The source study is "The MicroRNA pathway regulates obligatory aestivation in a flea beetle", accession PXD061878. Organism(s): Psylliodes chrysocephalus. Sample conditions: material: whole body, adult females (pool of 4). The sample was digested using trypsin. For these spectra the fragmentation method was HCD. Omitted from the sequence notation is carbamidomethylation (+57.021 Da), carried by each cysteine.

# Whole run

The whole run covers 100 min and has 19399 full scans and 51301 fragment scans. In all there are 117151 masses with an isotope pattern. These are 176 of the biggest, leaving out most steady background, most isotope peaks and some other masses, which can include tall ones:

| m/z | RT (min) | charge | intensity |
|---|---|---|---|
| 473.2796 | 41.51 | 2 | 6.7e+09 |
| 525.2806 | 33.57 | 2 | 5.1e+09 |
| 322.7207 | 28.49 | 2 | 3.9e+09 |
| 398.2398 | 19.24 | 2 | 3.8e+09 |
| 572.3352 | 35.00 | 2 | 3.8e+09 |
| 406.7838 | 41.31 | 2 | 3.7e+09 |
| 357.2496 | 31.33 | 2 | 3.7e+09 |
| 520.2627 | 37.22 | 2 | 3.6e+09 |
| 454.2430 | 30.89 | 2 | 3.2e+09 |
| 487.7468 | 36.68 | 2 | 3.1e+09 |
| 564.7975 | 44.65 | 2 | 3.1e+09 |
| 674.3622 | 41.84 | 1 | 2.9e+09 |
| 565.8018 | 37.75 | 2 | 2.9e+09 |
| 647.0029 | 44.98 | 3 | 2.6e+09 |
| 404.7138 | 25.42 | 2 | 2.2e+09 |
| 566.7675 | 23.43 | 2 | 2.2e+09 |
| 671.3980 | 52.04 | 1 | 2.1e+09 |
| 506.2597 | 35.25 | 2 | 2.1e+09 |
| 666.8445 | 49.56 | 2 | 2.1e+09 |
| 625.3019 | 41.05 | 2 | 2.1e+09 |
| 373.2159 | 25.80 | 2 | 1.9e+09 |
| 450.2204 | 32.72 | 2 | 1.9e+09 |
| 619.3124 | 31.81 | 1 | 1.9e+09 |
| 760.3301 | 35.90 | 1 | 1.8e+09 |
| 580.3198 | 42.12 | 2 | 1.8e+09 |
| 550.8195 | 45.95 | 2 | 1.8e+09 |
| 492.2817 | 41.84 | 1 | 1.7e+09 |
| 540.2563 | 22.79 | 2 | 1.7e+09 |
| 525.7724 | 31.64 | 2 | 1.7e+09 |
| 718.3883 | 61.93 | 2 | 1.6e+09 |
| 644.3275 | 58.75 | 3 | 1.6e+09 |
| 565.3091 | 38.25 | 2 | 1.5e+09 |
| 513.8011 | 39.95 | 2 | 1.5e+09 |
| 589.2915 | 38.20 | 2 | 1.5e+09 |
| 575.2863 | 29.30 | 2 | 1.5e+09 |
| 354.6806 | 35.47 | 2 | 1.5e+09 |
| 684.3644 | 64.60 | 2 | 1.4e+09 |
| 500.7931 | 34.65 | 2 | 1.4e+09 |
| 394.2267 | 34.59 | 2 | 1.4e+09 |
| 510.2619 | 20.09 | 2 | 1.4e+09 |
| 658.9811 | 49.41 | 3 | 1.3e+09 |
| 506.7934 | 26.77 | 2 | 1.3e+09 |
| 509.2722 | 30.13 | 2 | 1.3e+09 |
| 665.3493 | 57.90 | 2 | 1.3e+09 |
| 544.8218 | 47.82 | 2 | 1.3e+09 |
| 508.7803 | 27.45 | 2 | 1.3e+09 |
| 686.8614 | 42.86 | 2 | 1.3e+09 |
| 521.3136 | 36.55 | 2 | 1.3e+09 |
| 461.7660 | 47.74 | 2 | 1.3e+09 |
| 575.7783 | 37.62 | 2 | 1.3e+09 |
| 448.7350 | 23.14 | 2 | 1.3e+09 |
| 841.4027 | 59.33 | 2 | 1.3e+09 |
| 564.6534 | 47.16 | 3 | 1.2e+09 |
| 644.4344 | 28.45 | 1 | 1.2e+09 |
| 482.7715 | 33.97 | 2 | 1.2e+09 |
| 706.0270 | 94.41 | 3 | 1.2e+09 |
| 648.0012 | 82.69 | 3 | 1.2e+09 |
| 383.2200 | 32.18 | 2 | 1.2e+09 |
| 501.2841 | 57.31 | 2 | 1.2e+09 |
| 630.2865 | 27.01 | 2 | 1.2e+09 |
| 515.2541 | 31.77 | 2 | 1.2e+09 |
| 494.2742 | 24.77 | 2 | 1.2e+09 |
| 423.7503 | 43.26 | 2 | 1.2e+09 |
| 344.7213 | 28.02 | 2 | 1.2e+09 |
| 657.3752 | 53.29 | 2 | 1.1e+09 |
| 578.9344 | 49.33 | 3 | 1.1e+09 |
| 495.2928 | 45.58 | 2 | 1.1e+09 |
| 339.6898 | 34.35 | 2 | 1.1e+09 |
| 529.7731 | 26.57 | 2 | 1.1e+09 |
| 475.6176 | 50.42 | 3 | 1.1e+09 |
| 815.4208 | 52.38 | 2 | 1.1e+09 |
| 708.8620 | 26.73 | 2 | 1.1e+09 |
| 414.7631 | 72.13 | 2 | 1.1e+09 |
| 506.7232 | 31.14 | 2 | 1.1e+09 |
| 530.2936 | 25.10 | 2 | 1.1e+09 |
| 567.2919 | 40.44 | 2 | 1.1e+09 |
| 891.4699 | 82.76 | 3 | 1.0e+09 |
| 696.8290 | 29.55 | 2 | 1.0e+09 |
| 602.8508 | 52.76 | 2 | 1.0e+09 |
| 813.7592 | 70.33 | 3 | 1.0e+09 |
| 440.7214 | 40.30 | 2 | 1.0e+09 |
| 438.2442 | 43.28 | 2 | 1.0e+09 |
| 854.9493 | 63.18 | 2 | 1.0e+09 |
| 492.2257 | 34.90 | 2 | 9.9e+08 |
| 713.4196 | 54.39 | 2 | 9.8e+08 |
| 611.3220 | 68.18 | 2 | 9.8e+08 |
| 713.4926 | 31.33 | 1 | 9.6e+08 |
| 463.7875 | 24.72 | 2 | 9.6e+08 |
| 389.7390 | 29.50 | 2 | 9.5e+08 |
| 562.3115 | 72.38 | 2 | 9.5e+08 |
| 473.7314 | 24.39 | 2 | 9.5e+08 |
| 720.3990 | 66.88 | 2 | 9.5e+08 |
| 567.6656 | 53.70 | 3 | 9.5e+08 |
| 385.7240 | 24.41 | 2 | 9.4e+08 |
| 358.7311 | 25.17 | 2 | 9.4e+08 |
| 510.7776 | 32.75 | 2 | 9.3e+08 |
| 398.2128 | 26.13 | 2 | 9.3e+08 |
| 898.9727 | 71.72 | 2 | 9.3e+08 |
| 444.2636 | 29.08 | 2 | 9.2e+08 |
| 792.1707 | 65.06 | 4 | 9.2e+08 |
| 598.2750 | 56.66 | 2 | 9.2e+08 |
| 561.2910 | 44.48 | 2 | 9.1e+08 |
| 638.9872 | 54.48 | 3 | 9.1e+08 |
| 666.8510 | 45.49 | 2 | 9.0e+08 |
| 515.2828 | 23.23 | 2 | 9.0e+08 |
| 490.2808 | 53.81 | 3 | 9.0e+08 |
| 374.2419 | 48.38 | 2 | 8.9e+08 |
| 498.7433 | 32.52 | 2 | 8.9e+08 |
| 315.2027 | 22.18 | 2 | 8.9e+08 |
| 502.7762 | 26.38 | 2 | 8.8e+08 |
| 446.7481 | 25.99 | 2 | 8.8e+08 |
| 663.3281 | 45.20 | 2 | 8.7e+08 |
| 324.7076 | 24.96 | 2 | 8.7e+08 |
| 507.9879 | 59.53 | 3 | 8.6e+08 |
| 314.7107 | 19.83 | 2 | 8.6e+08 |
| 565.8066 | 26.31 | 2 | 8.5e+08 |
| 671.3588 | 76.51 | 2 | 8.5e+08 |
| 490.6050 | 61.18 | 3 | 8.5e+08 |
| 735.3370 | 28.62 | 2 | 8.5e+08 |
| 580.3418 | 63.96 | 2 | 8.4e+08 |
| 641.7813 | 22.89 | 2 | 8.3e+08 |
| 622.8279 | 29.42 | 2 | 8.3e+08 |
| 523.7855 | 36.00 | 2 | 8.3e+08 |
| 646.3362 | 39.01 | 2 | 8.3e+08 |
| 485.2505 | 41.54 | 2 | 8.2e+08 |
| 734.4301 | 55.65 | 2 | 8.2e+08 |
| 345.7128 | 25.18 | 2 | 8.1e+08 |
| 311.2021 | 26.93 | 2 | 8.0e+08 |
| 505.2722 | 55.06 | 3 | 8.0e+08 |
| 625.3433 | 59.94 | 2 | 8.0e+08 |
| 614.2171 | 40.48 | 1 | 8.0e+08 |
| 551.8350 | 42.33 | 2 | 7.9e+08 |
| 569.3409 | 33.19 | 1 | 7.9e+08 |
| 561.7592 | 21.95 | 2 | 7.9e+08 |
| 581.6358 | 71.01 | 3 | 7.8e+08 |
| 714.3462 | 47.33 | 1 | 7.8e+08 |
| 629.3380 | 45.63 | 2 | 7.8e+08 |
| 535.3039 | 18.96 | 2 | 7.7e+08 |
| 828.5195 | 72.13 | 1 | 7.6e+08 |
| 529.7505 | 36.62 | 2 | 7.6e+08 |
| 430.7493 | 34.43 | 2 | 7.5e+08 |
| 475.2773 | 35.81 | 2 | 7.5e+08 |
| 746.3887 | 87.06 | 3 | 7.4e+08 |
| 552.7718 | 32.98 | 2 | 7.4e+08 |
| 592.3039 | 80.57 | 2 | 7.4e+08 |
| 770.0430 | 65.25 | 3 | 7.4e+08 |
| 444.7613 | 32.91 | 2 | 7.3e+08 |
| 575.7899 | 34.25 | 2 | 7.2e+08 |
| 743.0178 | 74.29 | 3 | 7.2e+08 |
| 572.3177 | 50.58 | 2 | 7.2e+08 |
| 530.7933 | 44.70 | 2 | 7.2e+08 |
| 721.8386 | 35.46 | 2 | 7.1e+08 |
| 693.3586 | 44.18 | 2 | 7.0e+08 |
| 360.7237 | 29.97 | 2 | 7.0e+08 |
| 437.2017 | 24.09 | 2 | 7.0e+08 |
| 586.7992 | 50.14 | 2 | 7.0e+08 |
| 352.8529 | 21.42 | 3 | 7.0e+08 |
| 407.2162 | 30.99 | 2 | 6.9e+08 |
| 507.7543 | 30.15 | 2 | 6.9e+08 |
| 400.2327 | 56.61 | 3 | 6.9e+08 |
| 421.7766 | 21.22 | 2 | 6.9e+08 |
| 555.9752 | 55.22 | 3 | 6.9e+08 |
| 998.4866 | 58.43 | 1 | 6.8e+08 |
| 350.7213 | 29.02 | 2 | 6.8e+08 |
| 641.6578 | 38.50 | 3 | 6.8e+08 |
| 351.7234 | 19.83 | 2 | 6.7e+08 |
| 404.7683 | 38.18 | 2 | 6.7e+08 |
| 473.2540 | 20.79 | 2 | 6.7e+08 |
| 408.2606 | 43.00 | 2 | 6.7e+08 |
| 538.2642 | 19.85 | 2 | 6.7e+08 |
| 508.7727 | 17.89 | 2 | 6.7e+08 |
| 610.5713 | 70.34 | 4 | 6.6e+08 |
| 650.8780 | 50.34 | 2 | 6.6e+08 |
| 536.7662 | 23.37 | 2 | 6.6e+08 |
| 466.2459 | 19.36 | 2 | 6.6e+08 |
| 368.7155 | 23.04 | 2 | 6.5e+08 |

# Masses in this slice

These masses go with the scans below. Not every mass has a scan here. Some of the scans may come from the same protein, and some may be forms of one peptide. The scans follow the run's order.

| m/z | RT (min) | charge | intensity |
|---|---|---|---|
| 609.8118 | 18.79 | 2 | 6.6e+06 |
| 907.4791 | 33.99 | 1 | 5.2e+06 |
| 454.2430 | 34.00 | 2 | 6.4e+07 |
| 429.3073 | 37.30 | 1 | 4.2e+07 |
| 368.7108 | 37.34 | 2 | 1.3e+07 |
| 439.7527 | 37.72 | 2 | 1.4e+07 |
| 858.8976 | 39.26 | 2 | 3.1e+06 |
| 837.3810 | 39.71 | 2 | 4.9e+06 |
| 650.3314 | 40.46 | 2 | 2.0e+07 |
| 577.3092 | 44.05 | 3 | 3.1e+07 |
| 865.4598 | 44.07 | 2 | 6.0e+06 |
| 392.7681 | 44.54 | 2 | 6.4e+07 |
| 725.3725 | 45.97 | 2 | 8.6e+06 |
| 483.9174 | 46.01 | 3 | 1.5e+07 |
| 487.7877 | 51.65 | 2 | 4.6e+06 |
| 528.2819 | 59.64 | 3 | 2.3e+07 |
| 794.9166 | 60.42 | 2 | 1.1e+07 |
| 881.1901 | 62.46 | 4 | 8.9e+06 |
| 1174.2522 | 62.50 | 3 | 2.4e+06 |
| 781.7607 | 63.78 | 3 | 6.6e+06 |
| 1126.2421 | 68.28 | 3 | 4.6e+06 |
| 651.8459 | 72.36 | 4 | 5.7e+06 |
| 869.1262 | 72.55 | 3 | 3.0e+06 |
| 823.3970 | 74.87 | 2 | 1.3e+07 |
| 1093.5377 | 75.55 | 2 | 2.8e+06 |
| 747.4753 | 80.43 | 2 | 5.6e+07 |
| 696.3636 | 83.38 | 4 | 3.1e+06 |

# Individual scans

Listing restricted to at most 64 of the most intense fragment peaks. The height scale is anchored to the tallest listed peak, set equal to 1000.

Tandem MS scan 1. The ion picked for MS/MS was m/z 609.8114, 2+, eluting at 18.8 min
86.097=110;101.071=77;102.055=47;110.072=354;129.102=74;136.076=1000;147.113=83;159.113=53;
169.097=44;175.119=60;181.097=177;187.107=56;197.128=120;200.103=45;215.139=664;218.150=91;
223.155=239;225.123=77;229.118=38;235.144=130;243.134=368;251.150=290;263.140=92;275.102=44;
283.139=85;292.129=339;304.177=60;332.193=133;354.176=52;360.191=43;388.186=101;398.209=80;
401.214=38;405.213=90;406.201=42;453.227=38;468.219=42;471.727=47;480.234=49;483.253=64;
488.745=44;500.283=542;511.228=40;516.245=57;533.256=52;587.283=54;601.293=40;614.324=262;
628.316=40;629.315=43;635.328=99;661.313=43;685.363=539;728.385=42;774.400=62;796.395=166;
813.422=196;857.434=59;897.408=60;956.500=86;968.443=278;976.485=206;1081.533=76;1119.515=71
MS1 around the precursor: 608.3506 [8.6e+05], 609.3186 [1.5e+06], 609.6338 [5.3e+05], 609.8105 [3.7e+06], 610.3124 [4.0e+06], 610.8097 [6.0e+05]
ID: ELYQANPANAK (high, 99%)
From: Carboxylic ester hydrolase (PSYICH_LOCUS9872, A0A9P0D123)
Peak annotations: {"136.076": "immonium Y", "215.139": "a2", "500.283": "y5", "685.363": "y7", "243.134": "b2", "292.129": "int(YQ)", "614.324": "y6", "976.485": "y9", "813.422": "y8", "796.395": "y8-NH3", "332.193": "y3", "86.097": "immonium L/I", "388.186": "b3-H2O", "218.150": "y2", "405.213": "int(LYQ)", "283.139": "int(ANP)", "147.113": "y1", "225.123": "b2-H2O", "101.071": "immonium Q", "129.102": "y1-H2O", "483.253": "y5-NH3", "516.245": "b4-H2O", "587.283": "b5-H2O", "354.176": "int(ANPA)", "480.234": "y9-NH3^2+", "102.055": "a1", "200.103": "int(QA)", "488.745": "y9^2+", "169.097": "int(PA)", "406.201": "b3", "601.293": "precursor-NH3^2+"}
Apparently also in the isolation window: HLAMMPHPER [z=2] - y1 175.119, b2 251.150, y3 401.214, b4 453.227, y5 635.328, y7 897.408, y8 968.443, y9 1081.533

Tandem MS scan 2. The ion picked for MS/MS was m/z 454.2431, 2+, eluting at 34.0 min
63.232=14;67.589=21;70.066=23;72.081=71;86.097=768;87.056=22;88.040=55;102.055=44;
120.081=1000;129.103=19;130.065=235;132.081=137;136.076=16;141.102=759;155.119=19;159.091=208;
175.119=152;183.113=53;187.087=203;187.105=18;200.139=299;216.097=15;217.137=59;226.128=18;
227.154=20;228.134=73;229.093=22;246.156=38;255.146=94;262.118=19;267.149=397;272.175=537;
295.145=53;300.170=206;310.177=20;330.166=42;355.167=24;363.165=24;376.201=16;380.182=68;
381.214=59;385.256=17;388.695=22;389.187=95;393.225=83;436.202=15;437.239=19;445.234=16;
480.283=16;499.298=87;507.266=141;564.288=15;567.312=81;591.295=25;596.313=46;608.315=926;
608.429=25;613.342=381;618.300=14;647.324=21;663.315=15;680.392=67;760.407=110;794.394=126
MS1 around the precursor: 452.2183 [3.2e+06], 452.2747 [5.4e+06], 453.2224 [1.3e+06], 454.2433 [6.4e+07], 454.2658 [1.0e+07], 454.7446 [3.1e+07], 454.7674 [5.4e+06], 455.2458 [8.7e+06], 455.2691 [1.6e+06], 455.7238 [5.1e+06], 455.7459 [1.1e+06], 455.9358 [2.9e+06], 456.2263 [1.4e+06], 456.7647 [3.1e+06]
ID: LWTNFAR (high, 99%)
From: Carboxylic ester hydrolase (PSYICH_LOCUS9872, A0A9P0D123)
Peak annotations: {"120.081": "immonium F", "608.315": "y5", "86.097": "immonium L/I", "272.175": "a2", "159.091": "immonium W", "300.170": "b2", "175.119": "y1", "507.266": "y4", "794.394": "y6", "389.187": "y6-NH3^2+", "393.225": "y3", "246.156": "y2", "363.165": "int(TNF)", "87.056": "immonium N", "388.695": "y6-H2O^2+", "262.118": "int(NF)", "445.234": "precursor-H2O^2+", "376.201": "y3-NH3", "216.097": "int(TN)"}

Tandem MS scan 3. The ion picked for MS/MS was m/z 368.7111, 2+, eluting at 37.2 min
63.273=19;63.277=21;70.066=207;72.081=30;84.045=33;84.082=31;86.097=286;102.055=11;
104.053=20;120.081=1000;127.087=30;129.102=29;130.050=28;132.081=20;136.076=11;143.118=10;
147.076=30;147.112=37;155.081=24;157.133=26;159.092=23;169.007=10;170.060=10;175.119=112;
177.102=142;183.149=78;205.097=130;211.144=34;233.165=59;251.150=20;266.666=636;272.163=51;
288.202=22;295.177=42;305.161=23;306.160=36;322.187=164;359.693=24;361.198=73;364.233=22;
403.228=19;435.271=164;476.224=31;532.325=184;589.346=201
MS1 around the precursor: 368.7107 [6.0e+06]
ID: none found

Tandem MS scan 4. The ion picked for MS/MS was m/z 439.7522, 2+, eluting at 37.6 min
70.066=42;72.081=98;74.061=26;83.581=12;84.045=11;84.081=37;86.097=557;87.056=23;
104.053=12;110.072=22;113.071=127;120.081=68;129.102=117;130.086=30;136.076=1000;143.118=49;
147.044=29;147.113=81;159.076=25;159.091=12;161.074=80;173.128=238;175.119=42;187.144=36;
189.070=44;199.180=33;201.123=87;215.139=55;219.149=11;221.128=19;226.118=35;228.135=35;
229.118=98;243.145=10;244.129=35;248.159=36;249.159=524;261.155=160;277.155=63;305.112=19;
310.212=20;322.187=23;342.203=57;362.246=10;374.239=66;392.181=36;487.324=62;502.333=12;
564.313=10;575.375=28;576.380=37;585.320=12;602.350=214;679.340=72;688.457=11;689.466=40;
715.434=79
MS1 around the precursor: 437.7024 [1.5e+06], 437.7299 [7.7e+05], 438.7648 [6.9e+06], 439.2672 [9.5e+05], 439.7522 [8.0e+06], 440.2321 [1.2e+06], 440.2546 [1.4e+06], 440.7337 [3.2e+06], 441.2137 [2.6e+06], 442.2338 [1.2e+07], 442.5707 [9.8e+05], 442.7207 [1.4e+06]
ID: YLDLLNK (high, 98%)
From: Clu domain-containing protein (PSYICH_LOCUS353, A0A9P0CC40)
Peak annotations: {"136.076": "immonium Y", "86.097": "immonium L/I", "249.159": "a2", "602.350": "y5", "261.155": "y2", "129.102": "y1-H2O", "229.118": "int(LD)", "201.123": "int(LD-CO)", "147.113": "y1", "715.434": "y6", "374.239": "y3", "277.155": "b2", "487.324": "y4", "342.203": "int(LDL)", "84.081": "immonium K-NH3", "392.181": "b3", "244.129": "y2-NH3", "228.135": "int(LN)", "130.086": "y1-NH3", "87.056": "immonium N", "585.320": "y5-NH3", "243.145": "y2-H2O"}

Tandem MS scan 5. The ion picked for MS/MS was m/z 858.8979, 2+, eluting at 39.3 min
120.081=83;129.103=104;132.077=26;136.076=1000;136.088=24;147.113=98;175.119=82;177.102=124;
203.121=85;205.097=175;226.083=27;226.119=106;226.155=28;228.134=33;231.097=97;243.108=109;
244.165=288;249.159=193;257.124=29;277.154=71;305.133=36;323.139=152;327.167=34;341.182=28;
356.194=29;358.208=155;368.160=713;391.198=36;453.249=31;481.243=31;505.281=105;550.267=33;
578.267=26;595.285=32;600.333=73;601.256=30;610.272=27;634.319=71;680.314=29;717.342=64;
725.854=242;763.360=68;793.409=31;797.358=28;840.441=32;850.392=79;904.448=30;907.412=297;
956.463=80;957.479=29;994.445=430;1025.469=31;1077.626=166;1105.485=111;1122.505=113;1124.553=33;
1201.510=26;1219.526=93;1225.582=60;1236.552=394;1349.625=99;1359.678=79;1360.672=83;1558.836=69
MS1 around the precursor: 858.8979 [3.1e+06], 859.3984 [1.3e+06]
ID: GFYINQSGSEEFNPK (high, 99%)
From: Clu domain-containing protein (PSYICH_LOCUS353, A0A9P0CC40)
Peak annotations: {"136.076": "immonium Y", "368.160": "b3", "994.445": "y9", "1236.552": "y11", "907.412": "y8", "244.165": "y2", "249.159": "int(YI-CO)", "205.097": "b2", "358.208": "y3", "177.102": "a2", "1122.505": "y10", "1105.485": "y10-NH3", "243.108": "int(NQ)", "505.281": "y4", "129.103": "y1-H2O", "1349.625": "y12", "147.113": "y1", "1219.526": "y11-NH3", "120.081": "immonium F", "850.392": "y7", "634.319": "y5", "277.154": "int(YI)", "763.360": "y6", "391.198": "int(YIN)", "228.134": "int(IN)", "595.285": "b5", "453.249": "a4", "481.243": "b4", "356.194": "int(INQ)", "341.182": "y3-NH3", "226.155": "y2-H2O"}

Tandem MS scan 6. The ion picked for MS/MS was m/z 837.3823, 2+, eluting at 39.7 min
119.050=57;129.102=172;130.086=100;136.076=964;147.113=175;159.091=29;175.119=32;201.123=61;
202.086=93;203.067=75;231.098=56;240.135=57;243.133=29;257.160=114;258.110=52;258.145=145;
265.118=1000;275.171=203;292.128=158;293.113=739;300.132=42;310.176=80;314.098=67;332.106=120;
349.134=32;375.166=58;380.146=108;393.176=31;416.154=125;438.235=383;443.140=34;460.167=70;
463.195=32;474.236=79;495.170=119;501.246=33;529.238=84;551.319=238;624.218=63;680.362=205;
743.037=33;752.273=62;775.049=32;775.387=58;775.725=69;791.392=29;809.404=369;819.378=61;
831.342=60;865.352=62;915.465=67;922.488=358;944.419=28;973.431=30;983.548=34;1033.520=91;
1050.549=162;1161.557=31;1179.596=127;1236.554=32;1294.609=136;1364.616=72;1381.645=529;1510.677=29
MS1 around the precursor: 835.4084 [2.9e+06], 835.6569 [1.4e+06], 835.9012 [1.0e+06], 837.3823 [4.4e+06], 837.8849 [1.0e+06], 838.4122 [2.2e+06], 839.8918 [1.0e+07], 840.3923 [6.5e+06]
ID: YESDEQLEELYQK (high, 99%)
From: Eukaryotic translation initiation factor 2 subunit 1 (PSYICH_LOCUS557, A0A9P0G7B4)
Peak annotations: {"265.118": "a2", "136.076": "immonium Y", "293.113": "b2", "1381.645": "y11", "438.235": "y3", "809.404": "y6", "922.488": "y7", "551.319": "y4", "680.362": "y5", "275.171": "y2", "147.113": "y1", "129.102": "y1-H2O", "1050.549": "y8", "292.128": "int(YQ)", "258.145": "y2-NH3", "1294.609": "y10", "1179.596": "y9", "332.106": "int(ESD)", "495.170": "b4", "257.160": "y2-H2O", "380.146": "b3", "130.086": "y1-NH3", "1033.520": "y8-NH3", "203.067": "int(SD)", "1364.616": "y11-NH3", "460.167": "int(SDEQ)", "314.098": "int(ESD-H2O)", "624.218": "b5", "752.273": "b6", "865.352": "b7", "258.110": "int(EQ)", "243.133": "int(LE)", "791.392": "y6-H2O", "1510.677": "y12"}

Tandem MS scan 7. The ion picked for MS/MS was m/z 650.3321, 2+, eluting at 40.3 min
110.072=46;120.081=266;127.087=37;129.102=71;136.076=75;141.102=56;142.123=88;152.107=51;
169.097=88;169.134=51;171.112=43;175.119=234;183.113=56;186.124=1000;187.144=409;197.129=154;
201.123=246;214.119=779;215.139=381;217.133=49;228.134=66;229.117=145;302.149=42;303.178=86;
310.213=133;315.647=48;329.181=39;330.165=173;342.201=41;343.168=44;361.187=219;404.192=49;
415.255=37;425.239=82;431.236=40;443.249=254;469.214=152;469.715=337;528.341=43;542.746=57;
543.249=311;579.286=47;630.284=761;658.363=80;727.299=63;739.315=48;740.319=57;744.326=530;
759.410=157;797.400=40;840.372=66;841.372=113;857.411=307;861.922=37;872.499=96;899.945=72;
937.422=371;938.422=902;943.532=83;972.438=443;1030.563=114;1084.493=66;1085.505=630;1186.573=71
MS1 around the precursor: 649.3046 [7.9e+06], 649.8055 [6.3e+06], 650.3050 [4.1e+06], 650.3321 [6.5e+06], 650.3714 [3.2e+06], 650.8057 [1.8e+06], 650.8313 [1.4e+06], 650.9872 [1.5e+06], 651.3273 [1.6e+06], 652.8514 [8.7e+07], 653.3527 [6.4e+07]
ID: LTLDINPENDR (high, 99%)
From: Carboxylic ester hydrolase (PSYICH_LOCUS9872, A0A9P0D123)
Peak annotations: {"630.284": "y5", "744.326": "y6", "972.438": "y8", "187.144": "a2", "215.139": "b2", "857.411": "y7", "443.249": "b4", "175.119": "y1", "330.165": "int(TLD)", "197.129": "b2-H2O", "310.213": "b3-H2O", "425.239": "b4-H2O", "1186.573": "y10", "727.299": "y6-NH3", "404.192": "y3", "315.647": "y5^2+", "342.201": "int(LDI)", "415.255": "a4"}
Apparently also in the isolation window: NVFPTCFEGAR [z=2] - b2 214.119, y3 303.178, b3 361.187, y5 579.286, y6 739.315, y7 840.372, y8 937.422, y9 1084.493

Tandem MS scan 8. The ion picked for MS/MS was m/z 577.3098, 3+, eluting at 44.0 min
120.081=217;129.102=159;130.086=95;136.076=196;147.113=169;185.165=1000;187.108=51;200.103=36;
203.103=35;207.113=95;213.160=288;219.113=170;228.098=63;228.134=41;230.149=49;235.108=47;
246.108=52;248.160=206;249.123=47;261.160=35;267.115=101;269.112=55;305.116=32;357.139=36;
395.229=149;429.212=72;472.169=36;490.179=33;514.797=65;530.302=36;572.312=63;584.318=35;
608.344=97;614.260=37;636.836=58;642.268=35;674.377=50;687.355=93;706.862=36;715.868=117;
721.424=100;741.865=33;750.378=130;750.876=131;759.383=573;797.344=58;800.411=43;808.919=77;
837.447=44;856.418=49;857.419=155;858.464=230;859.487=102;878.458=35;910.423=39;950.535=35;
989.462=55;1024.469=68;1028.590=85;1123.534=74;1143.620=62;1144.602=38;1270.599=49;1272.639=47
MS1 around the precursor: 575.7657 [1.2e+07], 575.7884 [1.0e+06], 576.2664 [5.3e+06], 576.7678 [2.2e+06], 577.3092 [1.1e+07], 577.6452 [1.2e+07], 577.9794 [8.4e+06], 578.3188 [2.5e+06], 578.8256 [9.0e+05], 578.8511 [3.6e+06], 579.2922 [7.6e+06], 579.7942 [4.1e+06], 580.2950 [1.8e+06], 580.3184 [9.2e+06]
ID: IVSGTEDGLHLNVFTK (high, 99%)
From: Carboxylic ester hydrolase (PSYICH_LOCUS9872, A0A9P0D123)
Peak annotations: {"185.165": "a2", "759.383": "y14^2+", "213.160": "b2", "120.081": "immonium F", "248.160": "y2", "147.113": "y1", "129.102": "y1-H2O", "395.229": "y3", "750.876": "y14-NH3^2+", "750.378": "y14-H2O^2+", "715.868": "y13^2+", "721.424": "y6", "608.344": "y5", "130.086": "y1-NH3", "687.355": "y12^2+", "1028.590": "y9", "808.919": "y15^2+", "514.797": "y9^2+", "572.312": "y10^2+", "228.098": "int(SGT-H2O)", "1143.620": "y10", "636.836": "y11^2+", "246.108": "int(SGT)", "187.108": "int(VS)", "230.149": "y2-H2O", "249.123": "int(FT)", "800.411": "y15-NH3^2+", "228.134": "int(LN)", "706.862": "y13-H2O^2+"}

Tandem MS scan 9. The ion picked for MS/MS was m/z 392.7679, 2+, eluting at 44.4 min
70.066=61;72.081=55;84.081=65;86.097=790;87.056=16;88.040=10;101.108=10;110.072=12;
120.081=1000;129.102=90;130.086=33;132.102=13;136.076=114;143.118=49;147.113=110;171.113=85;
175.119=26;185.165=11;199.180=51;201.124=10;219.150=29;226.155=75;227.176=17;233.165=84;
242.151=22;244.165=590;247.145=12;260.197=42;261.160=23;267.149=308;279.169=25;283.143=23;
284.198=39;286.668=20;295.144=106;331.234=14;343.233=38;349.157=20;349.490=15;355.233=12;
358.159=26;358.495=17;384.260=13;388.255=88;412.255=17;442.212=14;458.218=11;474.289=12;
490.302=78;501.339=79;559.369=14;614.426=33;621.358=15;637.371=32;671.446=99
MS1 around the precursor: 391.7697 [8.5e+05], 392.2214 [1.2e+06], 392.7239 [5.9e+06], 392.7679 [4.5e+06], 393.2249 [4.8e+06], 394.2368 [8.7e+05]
ID: LGLLGALK (high, 99%)
From: Carboxylic ester hydrolase (PSYICH_LOCUS9872, A0A9P0D123)
Peak annotations: {"86.097": "immonium L/I", "147.113": "y1", "671.446": "y7", "129.102": "y1-H2O", "388.255": "y4", "171.113": "b2", "501.339": "y5", "84.081": "immonium K-NH3", "143.118": "a2", "260.197": "y2", "284.198": "b3", "130.086": "y1-NH3", "614.426": "y6", "242.151": "int(LGA)", "331.234": "y3", "355.233": "int(LLGA)", "101.108": "immonium K"}

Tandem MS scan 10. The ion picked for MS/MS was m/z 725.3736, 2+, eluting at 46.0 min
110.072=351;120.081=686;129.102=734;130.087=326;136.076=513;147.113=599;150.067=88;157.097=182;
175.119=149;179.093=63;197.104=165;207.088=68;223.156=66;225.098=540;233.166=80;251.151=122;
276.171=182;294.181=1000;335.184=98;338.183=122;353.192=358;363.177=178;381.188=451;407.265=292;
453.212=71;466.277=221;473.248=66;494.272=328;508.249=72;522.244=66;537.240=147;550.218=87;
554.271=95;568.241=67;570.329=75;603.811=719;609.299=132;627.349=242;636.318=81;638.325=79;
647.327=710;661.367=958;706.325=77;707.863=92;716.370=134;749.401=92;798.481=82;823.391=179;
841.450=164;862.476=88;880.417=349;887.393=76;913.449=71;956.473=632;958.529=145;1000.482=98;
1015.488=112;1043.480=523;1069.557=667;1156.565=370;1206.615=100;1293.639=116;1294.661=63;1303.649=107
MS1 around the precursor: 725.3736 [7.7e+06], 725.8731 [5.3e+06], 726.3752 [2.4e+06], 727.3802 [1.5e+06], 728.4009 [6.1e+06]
ID: GVSHLDDVGYLFK (high, 99%)
From: Carboxylic ester hydrolase (PSYICH_LOCUS9872, A0A9P0D123)
Peak annotations: {"294.181": "y2", "129.102": "a2", "603.811": "y10^2+", "647.327": "y11^2+", "120.081": "immonium F", "1069.557": "y9", "956.473": "y8", "147.113": "y1", "225.098": "int(SH)", "1043.480": "b10", "136.076": "immonium Y", "381.188": "b4", "1156.565": "b11", "353.192": "a4", "110.072": "immonium H", "880.417": "b9", "494.272": "b5", "130.087": "y1-NH3", "407.265": "y3", "627.349": "y5", "466.277": "a5", "276.171": "y2-H2O", "157.097": "b2", "823.391": "b8", "363.177": "b4-H2O", "197.104": "int(SH-CO)", "841.450": "y7", "716.370": "precursor-H2O^2+", "609.299": "b6", "338.183": "int(SHL)", "251.151": "int(HL)", "1293.639": "y11", "1015.488": "a10", "1206.615": "y10", "638.325": "y11-H2O^2+", "570.329": "y4", "453.212": "int(SHLD)", "207.088": "int(SH-H2O)", "223.156": "int(HL-CO)", "522.244": "b10^2+"}

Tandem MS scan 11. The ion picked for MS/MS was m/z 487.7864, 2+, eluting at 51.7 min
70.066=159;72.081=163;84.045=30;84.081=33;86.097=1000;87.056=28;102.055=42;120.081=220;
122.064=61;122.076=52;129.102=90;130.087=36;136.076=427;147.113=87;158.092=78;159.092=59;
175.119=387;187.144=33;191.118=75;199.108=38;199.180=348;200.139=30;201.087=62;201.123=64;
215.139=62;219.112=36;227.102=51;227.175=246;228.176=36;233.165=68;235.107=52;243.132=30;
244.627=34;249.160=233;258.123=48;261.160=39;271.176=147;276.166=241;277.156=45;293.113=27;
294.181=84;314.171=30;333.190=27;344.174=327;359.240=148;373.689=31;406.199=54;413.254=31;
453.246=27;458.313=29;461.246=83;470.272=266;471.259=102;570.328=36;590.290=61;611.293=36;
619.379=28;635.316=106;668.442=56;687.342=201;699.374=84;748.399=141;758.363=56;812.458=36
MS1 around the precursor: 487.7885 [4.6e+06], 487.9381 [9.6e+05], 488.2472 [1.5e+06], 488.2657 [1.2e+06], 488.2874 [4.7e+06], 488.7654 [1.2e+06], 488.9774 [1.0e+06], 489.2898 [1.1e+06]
ID: LLIFPDTR (high, 98%)
From: Exocyst complex component 8 (PSYICH_LOCUS5667, A0A9P0GCS8)
Peak annotations: {"86.097": "immonium L/I", "175.119": "y1", "199.180": "a2", "227.175": "b2", "276.166": "y2", "120.081": "immonium F", "70.066": "immonium P", "748.399": "y6", "635.316": "y5", "158.092": "y1-NH3", "233.165": "int(IF-CO)", "261.160": "int(IF)", "244.627": "y4^2+"}

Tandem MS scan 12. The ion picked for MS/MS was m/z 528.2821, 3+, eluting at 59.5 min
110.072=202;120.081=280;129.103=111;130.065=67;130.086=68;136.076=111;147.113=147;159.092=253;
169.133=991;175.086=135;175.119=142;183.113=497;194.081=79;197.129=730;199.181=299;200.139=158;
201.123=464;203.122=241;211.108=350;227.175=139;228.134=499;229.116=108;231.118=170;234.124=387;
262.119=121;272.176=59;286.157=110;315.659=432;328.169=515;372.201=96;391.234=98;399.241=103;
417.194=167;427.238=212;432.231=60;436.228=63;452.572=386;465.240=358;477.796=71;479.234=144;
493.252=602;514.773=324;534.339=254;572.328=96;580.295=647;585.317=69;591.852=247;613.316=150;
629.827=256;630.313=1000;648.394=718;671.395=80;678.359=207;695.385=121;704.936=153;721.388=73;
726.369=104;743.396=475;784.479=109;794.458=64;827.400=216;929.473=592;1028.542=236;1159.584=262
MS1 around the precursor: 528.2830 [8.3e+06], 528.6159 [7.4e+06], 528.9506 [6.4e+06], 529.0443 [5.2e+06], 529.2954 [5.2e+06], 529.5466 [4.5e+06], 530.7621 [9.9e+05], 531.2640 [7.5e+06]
ID: LNPVMVWIHGGGFR (high, 99%)
From: Carboxylic ester hydrolase (PSYICH_LOCUS9872, A0A9P0D123)
Peak annotations: {"630.313": "y6", "169.133": "int(PV-CO)", "197.129": "int(PV)", "580.295": "y10^2+", "493.252": "y5", "929.473": "y8", "328.169": "int(PVM)", "228.134": "b2", "743.396": "y7", "315.659": "y6^2+", "452.572": "y12^3+", "465.240": "y8^2+", "211.108": "b2-NH3", "514.773": "y9^2+", "120.081": "immonium F", "1159.584": "y10", "629.827": "y11^2+", "159.092": "immonium W", "203.122": "int(VM-CO)", "1028.542": "y9", "427.238": "int(PVMV)", "678.359": "y12^2+", "110.072": "immonium H", "231.118": "int(VM)", "417.194": "int(MVW)", "200.139": "a2", "613.316": "int(PVMVW)", "175.119": "y1", "262.119": "int(GGF)", "286.157": "int(VW)", "726.369": "y7-NH3", "399.241": "int(VWI)", "372.201": "y7^2+", "436.228": "y4"}

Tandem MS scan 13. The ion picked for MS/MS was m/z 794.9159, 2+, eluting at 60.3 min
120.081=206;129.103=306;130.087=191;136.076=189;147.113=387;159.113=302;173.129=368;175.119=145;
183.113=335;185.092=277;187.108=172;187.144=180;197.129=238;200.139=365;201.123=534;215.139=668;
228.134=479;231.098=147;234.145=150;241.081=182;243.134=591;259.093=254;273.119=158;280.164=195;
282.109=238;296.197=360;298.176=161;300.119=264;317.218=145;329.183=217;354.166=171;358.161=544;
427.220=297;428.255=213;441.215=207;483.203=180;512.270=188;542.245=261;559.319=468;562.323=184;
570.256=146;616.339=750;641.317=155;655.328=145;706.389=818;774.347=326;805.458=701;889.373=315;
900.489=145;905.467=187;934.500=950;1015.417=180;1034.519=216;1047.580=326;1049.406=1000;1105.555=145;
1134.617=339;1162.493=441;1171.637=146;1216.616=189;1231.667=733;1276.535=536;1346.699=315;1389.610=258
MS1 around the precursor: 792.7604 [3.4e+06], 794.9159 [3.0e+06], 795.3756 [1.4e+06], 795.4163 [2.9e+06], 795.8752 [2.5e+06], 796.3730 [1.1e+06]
ID: LEDPSLEVFGNAGLK (high, 99%)
From: Carboxylic ester hydrolase (PSYICH_LOCUS9872, A0A9P0D123)
Peak annotations: {"934.500": "y9", "706.389": "y7", "616.339": "y12^2+", "1231.667": "y12", "805.458": "y8", "215.139": "a2", "243.134": "b2", "358.161": "b3", "559.319": "y6", "147.113": "y1", "1134.617": "y11", "1047.580": "y10", "1346.699": "y13", "129.103": "y1-H2O", "427.220": "int(PSLE)", "185.092": "int(PS)", "300.119": "int(DPS)", "542.245": "b5", "282.109": "int(DPS-H2O)", "120.081": "immonium F", "280.164": "int(PSL-H2O)", "130.087": "y1-NH3", "298.176": "int(PSL)", "317.218": "y3", "655.328": "b6"}
Apparently also in the isolation window: VTLNICDGFEYMK [z=2] - b2 201.123, y3 441.215, y4 570.256, y6 774.347, y7 889.373, y8 1049.406, y9 1162.493, y10 1276.535, y11 1389.610

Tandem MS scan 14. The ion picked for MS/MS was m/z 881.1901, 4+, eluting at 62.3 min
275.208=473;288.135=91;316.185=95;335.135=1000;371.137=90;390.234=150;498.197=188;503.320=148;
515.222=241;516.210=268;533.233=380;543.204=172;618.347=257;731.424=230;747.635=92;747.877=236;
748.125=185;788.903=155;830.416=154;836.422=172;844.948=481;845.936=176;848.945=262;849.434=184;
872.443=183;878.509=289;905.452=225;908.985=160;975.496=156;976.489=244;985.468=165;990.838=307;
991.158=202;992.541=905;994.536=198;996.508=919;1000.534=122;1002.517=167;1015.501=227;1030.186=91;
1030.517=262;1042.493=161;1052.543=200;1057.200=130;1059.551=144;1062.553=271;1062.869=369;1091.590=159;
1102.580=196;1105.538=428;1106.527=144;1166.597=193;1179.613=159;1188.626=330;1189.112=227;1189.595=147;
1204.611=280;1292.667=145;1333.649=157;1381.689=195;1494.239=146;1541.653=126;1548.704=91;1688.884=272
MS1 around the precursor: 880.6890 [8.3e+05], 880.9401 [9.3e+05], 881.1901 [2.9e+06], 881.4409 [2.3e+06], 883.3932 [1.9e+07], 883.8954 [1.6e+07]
ID: YGNPTPENSDLEVTWKPVEANSVNFLDIDKK isolated at M+2 (fairly high, 95%)
From: Carboxylic ester hydrolase (PSYICH_LOCUS9872, A0A9P0D123)
Peak annotations: {"335.135": "b3", "996.508": "y26^3+", "992.541": "y8", "844.948": "y15^2+", "275.208": "y2", "1105.538": "b20-H2O^2+", "533.233": "b5", "878.509": "y7", "1688.884": "y15", "1062.553": "y28^3+", "516.210": "b5-NH3", "1030.517": "y27^3+ isotope", "618.347": "y5", "515.222": "b5-H2O", "731.424": "y6", "1052.543": "y18^2+", "1166.597": "y20^2+", "836.422": "y15-NH3^2+", "543.204": "int(PENSD)", "908.985": "y16^2+", "1091.590": "y9", "975.496": "y8-NH3", "390.234": "y3", "503.320": "y4", "1494.239": "y26^2+", "1292.667": "y11", "1030.186": "y27^3+", "288.135": "int(TW)"}

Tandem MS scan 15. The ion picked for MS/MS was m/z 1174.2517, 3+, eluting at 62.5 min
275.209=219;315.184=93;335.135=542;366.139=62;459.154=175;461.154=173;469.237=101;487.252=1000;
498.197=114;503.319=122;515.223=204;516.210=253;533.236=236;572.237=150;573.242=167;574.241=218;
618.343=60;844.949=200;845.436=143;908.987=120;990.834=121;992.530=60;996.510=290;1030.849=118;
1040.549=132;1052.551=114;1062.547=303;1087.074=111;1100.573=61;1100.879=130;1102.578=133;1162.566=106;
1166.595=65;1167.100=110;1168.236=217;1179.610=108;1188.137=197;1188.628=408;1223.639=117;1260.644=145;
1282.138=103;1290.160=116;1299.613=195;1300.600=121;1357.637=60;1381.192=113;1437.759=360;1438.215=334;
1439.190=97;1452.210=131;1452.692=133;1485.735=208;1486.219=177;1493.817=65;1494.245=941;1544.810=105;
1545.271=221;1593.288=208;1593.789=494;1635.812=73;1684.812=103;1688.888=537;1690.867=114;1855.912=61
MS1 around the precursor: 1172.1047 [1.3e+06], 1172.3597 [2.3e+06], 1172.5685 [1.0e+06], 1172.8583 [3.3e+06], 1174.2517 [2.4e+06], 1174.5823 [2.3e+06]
ID: YGNPTPENSDLEVTWKPVEANSVNFLDIDKK isolated at M+1 (fairly high, 90%)
From: Carboxylic ester hydrolase (PSYICH_LOCUS9872, A0A9P0D123)
Peak annotations: {"1494.245": "y26^2+", "335.135": "b3", "1688.888": "y15", "1593.789": "y28^2+ isotope", "516.210": "b5-NH3", "533.236": "b5", "275.209": "y2", "1168.236": "precursor-NH3^3+", "1593.288": "y28^2+", "1485.735": "y26-NH3^2+", "515.223": "b5-H2O", "844.949": "y15^2+", "503.319": "y4", "908.987": "y16^2+", "1052.551": "y18^2+", "1381.192": "y24^2+", "1167.100": "y20^2+ isotope", "1162.566": "b21-H2O^2+", "1166.595": "y20^2+", "992.530": "y8", "618.343": "y5"}

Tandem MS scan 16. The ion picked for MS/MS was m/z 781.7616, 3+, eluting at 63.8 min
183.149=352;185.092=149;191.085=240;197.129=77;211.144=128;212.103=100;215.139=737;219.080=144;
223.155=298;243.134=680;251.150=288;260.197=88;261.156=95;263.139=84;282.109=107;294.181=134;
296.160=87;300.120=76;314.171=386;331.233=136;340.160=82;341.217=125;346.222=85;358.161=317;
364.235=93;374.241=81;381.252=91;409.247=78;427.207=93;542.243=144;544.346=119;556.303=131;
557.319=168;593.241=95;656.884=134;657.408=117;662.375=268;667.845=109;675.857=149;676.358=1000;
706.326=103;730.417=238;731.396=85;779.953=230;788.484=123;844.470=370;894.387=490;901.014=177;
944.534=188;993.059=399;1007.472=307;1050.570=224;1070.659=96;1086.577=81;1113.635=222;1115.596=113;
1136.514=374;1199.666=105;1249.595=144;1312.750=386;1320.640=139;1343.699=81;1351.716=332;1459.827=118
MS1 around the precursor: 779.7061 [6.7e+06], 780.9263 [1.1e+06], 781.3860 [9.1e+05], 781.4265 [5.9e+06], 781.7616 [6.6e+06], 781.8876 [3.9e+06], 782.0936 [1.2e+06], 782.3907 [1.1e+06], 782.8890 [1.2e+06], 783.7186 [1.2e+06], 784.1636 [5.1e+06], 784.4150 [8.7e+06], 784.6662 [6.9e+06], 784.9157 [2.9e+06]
ID: LEDPSLEVFGNAGLKDQVVALK isolated at M+1 (high, 99%)
From: Carboxylic ester hydrolase (PSYICH_LOCUS9872, A0A9P0D123)
Peak annotations: {"215.139": "a2", "243.134": "b2", "993.059": "y19^2+", "1312.750": "y13", "844.470": "y16^2+", "358.161": "b3", "662.375": "y19^3+", "730.417": "y14^2+", "779.953": "y15^2+", "1050.570": "y20^2+", "944.534": "y18^2+", "901.014": "y17^2+", "542.243": "b5", "331.233": "y3", "656.884": "y13^2+", "1459.827": "y14", "282.109": "int(DPS-H2O)", "1070.659": "y10", "260.197": "y2", "300.120": "int(DPS)"}

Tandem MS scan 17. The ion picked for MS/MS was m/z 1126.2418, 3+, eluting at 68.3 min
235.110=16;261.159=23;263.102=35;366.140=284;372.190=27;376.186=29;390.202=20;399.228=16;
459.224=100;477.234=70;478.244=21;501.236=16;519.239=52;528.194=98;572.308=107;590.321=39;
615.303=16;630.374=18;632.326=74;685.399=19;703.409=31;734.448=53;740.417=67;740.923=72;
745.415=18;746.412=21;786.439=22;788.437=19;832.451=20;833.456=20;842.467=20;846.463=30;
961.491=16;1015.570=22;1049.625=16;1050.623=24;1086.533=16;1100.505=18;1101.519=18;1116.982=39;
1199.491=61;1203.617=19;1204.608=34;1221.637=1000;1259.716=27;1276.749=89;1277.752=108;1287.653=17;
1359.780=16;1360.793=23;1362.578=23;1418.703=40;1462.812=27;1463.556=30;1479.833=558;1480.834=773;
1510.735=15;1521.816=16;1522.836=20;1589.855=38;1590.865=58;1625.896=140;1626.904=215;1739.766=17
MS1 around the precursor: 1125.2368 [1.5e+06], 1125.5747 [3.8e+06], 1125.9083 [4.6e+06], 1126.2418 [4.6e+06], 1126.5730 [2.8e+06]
ID: no confident match

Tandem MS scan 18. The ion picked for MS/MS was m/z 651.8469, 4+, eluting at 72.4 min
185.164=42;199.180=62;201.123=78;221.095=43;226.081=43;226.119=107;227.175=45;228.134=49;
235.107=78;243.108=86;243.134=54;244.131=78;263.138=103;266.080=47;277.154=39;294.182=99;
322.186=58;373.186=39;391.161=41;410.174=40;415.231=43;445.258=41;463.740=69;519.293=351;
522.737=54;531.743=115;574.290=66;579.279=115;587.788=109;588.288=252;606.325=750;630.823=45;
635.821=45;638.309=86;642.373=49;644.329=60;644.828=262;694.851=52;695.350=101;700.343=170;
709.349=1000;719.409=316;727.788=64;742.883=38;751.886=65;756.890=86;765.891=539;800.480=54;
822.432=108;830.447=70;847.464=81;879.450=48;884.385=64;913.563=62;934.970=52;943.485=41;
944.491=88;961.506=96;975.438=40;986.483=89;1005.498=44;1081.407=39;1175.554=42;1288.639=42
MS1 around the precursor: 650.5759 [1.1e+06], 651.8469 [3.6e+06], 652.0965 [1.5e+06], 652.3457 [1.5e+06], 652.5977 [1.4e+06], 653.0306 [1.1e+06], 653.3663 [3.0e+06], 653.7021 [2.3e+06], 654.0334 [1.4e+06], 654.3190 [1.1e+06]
ID: AATPSHLCHSLIELLNQISPQFK (high, 99%)
From: Clu domain-containing protein (PSYICH_LOCUS353, A0A9P0CC40)
Peak annotations: {"709.349": "b13^2+", "606.325": "y5", "765.891": "b14^2+", "519.293": "y4", "719.409": "y6", "644.828": "b12^2+", "588.288": "b11^2+", "700.343": "b13-H2O^2+", "531.743": "b10^2+", "579.279": "b11-H2O^2+", "822.432": "b15^2+", "226.119": "b3-H2O", "294.182": "y2", "961.506": "y8", "944.491": "y8-NH3", "243.108": "int(NQ)", "756.890": "b14-H2O^2+", "847.464": "y7", "201.123": "int(SL)", "244.131": "b3", "830.447": "y7-NH3", "199.180": "int(LI-CO)", "243.134": "int(IE)", "522.737": "b10-H2O^2+", "934.970": "b17-NH3^2+", "228.134": "int(LN)", "879.450": "b16^2+", "635.821": "b12-H2O^2+", "227.175": "int(LI)", "415.231": "y7-H2O^2+", "1288.639": "b12", "1175.554": "b11", "943.485": "b17^2+", "975.438": "b9", "277.154": "y2-NH3", "373.186": "int(PQF)"}

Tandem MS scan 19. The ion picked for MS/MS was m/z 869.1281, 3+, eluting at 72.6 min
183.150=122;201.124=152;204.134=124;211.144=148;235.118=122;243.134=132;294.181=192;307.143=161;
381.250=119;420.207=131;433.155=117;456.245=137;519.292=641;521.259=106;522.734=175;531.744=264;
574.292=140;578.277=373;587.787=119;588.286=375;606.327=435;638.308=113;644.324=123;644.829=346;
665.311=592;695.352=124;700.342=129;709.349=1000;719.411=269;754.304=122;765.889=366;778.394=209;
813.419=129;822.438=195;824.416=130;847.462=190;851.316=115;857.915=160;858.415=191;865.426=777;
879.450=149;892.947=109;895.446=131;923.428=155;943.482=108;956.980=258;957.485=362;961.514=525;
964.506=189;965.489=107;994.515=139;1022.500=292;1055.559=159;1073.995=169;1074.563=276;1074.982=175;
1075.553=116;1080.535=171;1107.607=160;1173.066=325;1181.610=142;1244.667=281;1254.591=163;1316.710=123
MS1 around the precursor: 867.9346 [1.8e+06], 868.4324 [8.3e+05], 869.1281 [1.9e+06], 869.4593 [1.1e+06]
ID: AATPSHLCHSLIELLNQISPQFK isolated at M+1 (high, 99%)
From: Clu domain-containing protein (PSYICH_LOCUS353, A0A9P0CC40)
Peak annotations: {"709.349": "b13^2+", "519.292": "y4", "961.514": "y8", "606.327": "y5", "588.286": "b11^2+", "765.889": "b14^2+", "644.829": "b12^2+", "719.411": "y6", "531.744": "b10^2+", "822.438": "b15^2+", "294.181": "y2", "847.462": "y7", "522.734": "b10-H2O^2+", "879.450": "b16^2+", "700.342": "b13-H2O^2+", "813.419": "b15-H2O^2+", "1316.710": "y11", "943.482": "b17^2+"}

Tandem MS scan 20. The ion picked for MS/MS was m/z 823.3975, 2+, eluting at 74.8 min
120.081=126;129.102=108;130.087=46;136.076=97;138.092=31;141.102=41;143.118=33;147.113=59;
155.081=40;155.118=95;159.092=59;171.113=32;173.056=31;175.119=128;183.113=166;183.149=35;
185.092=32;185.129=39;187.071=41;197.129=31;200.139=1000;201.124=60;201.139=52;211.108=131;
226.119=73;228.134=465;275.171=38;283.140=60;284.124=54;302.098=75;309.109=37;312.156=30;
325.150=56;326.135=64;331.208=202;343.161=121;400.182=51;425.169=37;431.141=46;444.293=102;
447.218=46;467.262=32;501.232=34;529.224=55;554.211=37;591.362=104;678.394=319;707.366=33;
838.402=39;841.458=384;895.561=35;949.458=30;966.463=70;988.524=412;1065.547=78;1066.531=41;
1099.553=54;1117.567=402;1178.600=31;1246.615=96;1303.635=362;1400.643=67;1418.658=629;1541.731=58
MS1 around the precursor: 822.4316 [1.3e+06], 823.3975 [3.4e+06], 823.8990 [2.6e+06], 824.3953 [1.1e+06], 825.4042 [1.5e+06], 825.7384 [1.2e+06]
ID: NLDGEEFYSFLGVR (high, 99%)
From: Carboxylic ester hydrolase (PSYICH_LOCUS9872, A0A9P0D123)
Peak annotations: {"200.139": "a2", "1418.658": "y12", "228.134": "b2", "988.524": "y8", "1117.567": "y9", "841.458": "y7", "1303.635": "y11", "678.394": "y6", "331.208": "y3", "211.108": "b2-NH3", "175.119": "y1", "120.081": "immonium F", "343.161": "b3", "591.362": "y5", "444.293": "y4", "136.076": "immonium Y", "1246.615": "y10", "302.098": "int(DGE)", "1400.643": "y12-H2O", "326.135": "b3-NH3", "325.150": "b3-H2O", "529.224": "b5", "1099.553": "y9-H2O", "400.182": "b4", "431.141": "int(DGEE)", "187.071": "int(GE)", "501.232": "a5", "143.118": "int(LG-CO)", "171.113": "int(LG)", "173.056": "int(DG)"}
Apparently also in the isolation window: LAGPQLVQMFIGDGAK [z=2] - y1 147.113, b2 185.129, y3 275.171, y5 447.218, b5 467.262, y10 1065.547

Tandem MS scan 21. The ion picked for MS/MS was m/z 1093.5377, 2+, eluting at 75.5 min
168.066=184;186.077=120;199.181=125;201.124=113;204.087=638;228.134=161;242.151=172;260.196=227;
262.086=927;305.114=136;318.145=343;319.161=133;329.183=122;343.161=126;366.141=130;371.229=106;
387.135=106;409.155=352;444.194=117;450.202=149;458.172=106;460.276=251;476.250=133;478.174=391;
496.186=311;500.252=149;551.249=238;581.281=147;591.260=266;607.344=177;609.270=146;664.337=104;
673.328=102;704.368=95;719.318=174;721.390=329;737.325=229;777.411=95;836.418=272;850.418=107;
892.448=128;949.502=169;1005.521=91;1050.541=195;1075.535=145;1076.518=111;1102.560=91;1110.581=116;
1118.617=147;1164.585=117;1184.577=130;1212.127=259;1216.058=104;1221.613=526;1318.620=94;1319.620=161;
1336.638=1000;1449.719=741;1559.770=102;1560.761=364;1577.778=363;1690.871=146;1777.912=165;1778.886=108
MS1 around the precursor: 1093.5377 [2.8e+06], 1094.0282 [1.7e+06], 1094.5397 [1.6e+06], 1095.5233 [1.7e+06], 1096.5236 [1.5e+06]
ID: TCFSLQIDGNTLDNFAELK (fairly high, 90%)
From: Clu domain-containing protein (PSYICH_LOCUS353, A0A9P0CC40)
Peak annotations: {"1336.638": "y12", "262.086": "b2", "1449.719": "y13", "1221.613": "y11", "478.174": "b4-H2O", "1560.761": "y14-NH3", "1577.778": "y14", "409.155": "b3", "721.390": "y6", "496.186": "b4", "836.418": "y7", "591.260": "b5-H2O", "460.276": "y4", "737.325": "b6", "260.196": "y2", "1050.541": "y9", "607.344": "y5", "719.318": "b6-H2O", "242.151": "int(LQ)", "949.502": "y8", "1777.912": "y16", "1319.620": "y12-NH3", "609.270": "b5", "1690.871": "y15", "476.250": "int(FSLQ)", "343.161": "int(LDN)", "329.183": "int(SLQ)", "1164.585": "y10", "201.124": "int(SL)", "850.418": "b7", "371.229": "y3-H2O", "1559.770": "y14-H2O", "704.368": "y6-NH3", "1318.620": "y12-H2O"}

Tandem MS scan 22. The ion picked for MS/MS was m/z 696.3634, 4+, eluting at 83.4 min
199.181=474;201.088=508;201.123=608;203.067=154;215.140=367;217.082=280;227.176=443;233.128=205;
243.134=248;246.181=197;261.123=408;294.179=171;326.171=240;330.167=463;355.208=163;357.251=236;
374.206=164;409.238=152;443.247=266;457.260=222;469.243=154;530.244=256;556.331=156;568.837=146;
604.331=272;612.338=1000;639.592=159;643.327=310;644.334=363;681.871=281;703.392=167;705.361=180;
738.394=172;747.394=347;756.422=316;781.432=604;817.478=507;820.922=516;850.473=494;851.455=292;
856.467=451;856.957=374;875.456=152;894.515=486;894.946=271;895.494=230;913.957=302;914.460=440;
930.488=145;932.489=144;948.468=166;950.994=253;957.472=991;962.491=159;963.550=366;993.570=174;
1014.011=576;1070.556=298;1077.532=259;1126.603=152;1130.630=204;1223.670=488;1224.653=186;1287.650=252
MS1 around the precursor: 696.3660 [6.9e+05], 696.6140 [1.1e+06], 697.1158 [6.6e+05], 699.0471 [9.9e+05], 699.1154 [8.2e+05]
ID: AESELLLLSDAFMTMHVIGAAINHAK (high, 99%)
From: Carboxylic ester hydrolase (PSYICH_LOCUS9872, A0A9P0D123)
Peak annotations: {"957.472": "y18^2+", "201.123": "y2-NH3", "781.432": "y8", "1014.011": "y19^2+", "820.922": "y15^2+", "201.088": "b2", "894.515": "y9", "330.167": "int(SEL)", "914.460": "y17^2+ isotope", "747.394": "y14^2+", "756.422": "b7", "643.327": "b6", "913.957": "y17^2+", "1070.556": "y20^2+", "681.871": "y13^2+", "443.247": "int(SELL)", "530.244": "b5", "1130.630": "y11", "993.570": "y10", "738.394": "b7-H2O", "948.468": "y18-H2O^2+", "355.208": "y3"}

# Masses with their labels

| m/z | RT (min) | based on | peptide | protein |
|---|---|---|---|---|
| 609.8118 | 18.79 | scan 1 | ELYQANPANAK | Carboxylic ester hydrolase (A0A9P0D123) |
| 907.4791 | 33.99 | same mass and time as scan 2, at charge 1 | LWTNFAR | Carboxylic ester hydrolase (A0A9P0D123) |
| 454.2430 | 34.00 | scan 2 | LWTNFAR | Carboxylic ester hydrolase (A0A9P0D123) |
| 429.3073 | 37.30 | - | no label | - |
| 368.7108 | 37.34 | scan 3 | no label | - |
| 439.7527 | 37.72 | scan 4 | YLDLLNK | Clu domain-containing protein (A0A9P0CC40) |
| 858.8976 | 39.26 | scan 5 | GFYINQSGSEEFNPK | Clu domain-containing protein (A0A9P0CC40) |
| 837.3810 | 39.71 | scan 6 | YESDEQLEELYQK | Eukaryotic translation initiation factor 2 subunit 1 (A0A9P0G7B4) |
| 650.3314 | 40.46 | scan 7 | LTLDINPENDR | Carboxylic ester hydrolase (A0A9P0D123) |
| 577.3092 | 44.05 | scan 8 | IVSGTEDGLHLNVFTK | Carboxylic ester hydrolase (A0A9P0D123) |
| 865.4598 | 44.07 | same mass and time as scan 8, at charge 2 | IVSGTEDGLHLNVFTK | Carboxylic ester hydrolase (A0A9P0D123) |
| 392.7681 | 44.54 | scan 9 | LGLLGALK | Carboxylic ester hydrolase (A0A9P0D123) |
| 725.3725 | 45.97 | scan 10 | GVSHLDDVGYLFK | Carboxylic ester hydrolase (A0A9P0D123) |
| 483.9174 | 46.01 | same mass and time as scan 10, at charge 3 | GVSHLDDVGYLFK | Carboxylic ester hydrolase (A0A9P0D123) |
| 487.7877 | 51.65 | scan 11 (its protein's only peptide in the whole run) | LLIFPDTR | Exocyst complex component 8 (A0A9P0GCS8) (rests on one peptide) |
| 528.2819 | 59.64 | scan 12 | LNPVMVWIHGGGFR | Carboxylic ester hydrolase (A0A9P0D123) |
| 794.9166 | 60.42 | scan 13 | LEDPSLEVFGNAGLK | Carboxylic ester hydrolase (A0A9P0D123) |
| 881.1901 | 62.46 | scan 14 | YGNPTPENSDLEVTWKPVEANSVNFLDIDKK isolated at M+2 | Carboxylic ester hydrolase (A0A9P0D123) |
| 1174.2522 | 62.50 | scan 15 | YGNPTPENSDLEVTWKPVEANSVNFLDIDKK isolated at M+1 | Carboxylic ester hydrolase (A0A9P0D123) |
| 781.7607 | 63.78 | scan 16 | LEDPSLEVFGNAGLKDQVVALK isolated at M+1 | Carboxylic ester hydrolase (A0A9P0D123) |
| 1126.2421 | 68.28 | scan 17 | no label | - |
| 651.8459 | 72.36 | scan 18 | AATPSHLCHSLIELLNQISPQFK | Clu domain-containing protein (A0A9P0CC40) |
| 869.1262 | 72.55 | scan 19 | AATPSHLCHSLIELLNQISPQFK isolated at M+1 | Clu domain-containing protein (A0A9P0CC40) |
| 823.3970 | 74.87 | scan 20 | NLDGEEFYSFLGVR | Carboxylic ester hydrolase (A0A9P0D123) |
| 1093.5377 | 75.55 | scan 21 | TCFSLQIDGNTLDNFAELK | Clu domain-containing protein (A0A9P0CC40) |
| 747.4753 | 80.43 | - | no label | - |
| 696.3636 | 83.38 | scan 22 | AESELLLLSDAFMTMHVIGAAINHAK | Carboxylic ester hydrolase (A0A9P0D123) |

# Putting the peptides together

- Scans 1, 2, 7, 8, 9, 10, 12, 13, 14, 15, 16, 20 and 22: 12 peptides of Carboxylic ester hydrolase (PSYICH_LOCUS9872, A0A9P0D123). These scans cover residues 20-33, 78-93, 102-115, 143-172, 370-395, 425-437, 459-507 and 513-523 of its 525 residues.
- Scans 4, 5, 18, 19 and 21: 4 peptides of Clu domain-containing protein (PSYICH_LOCUS353, A0A9P0CC40). These scans cover residues 114-132, 280-317 and 540-546 of its 897 residues.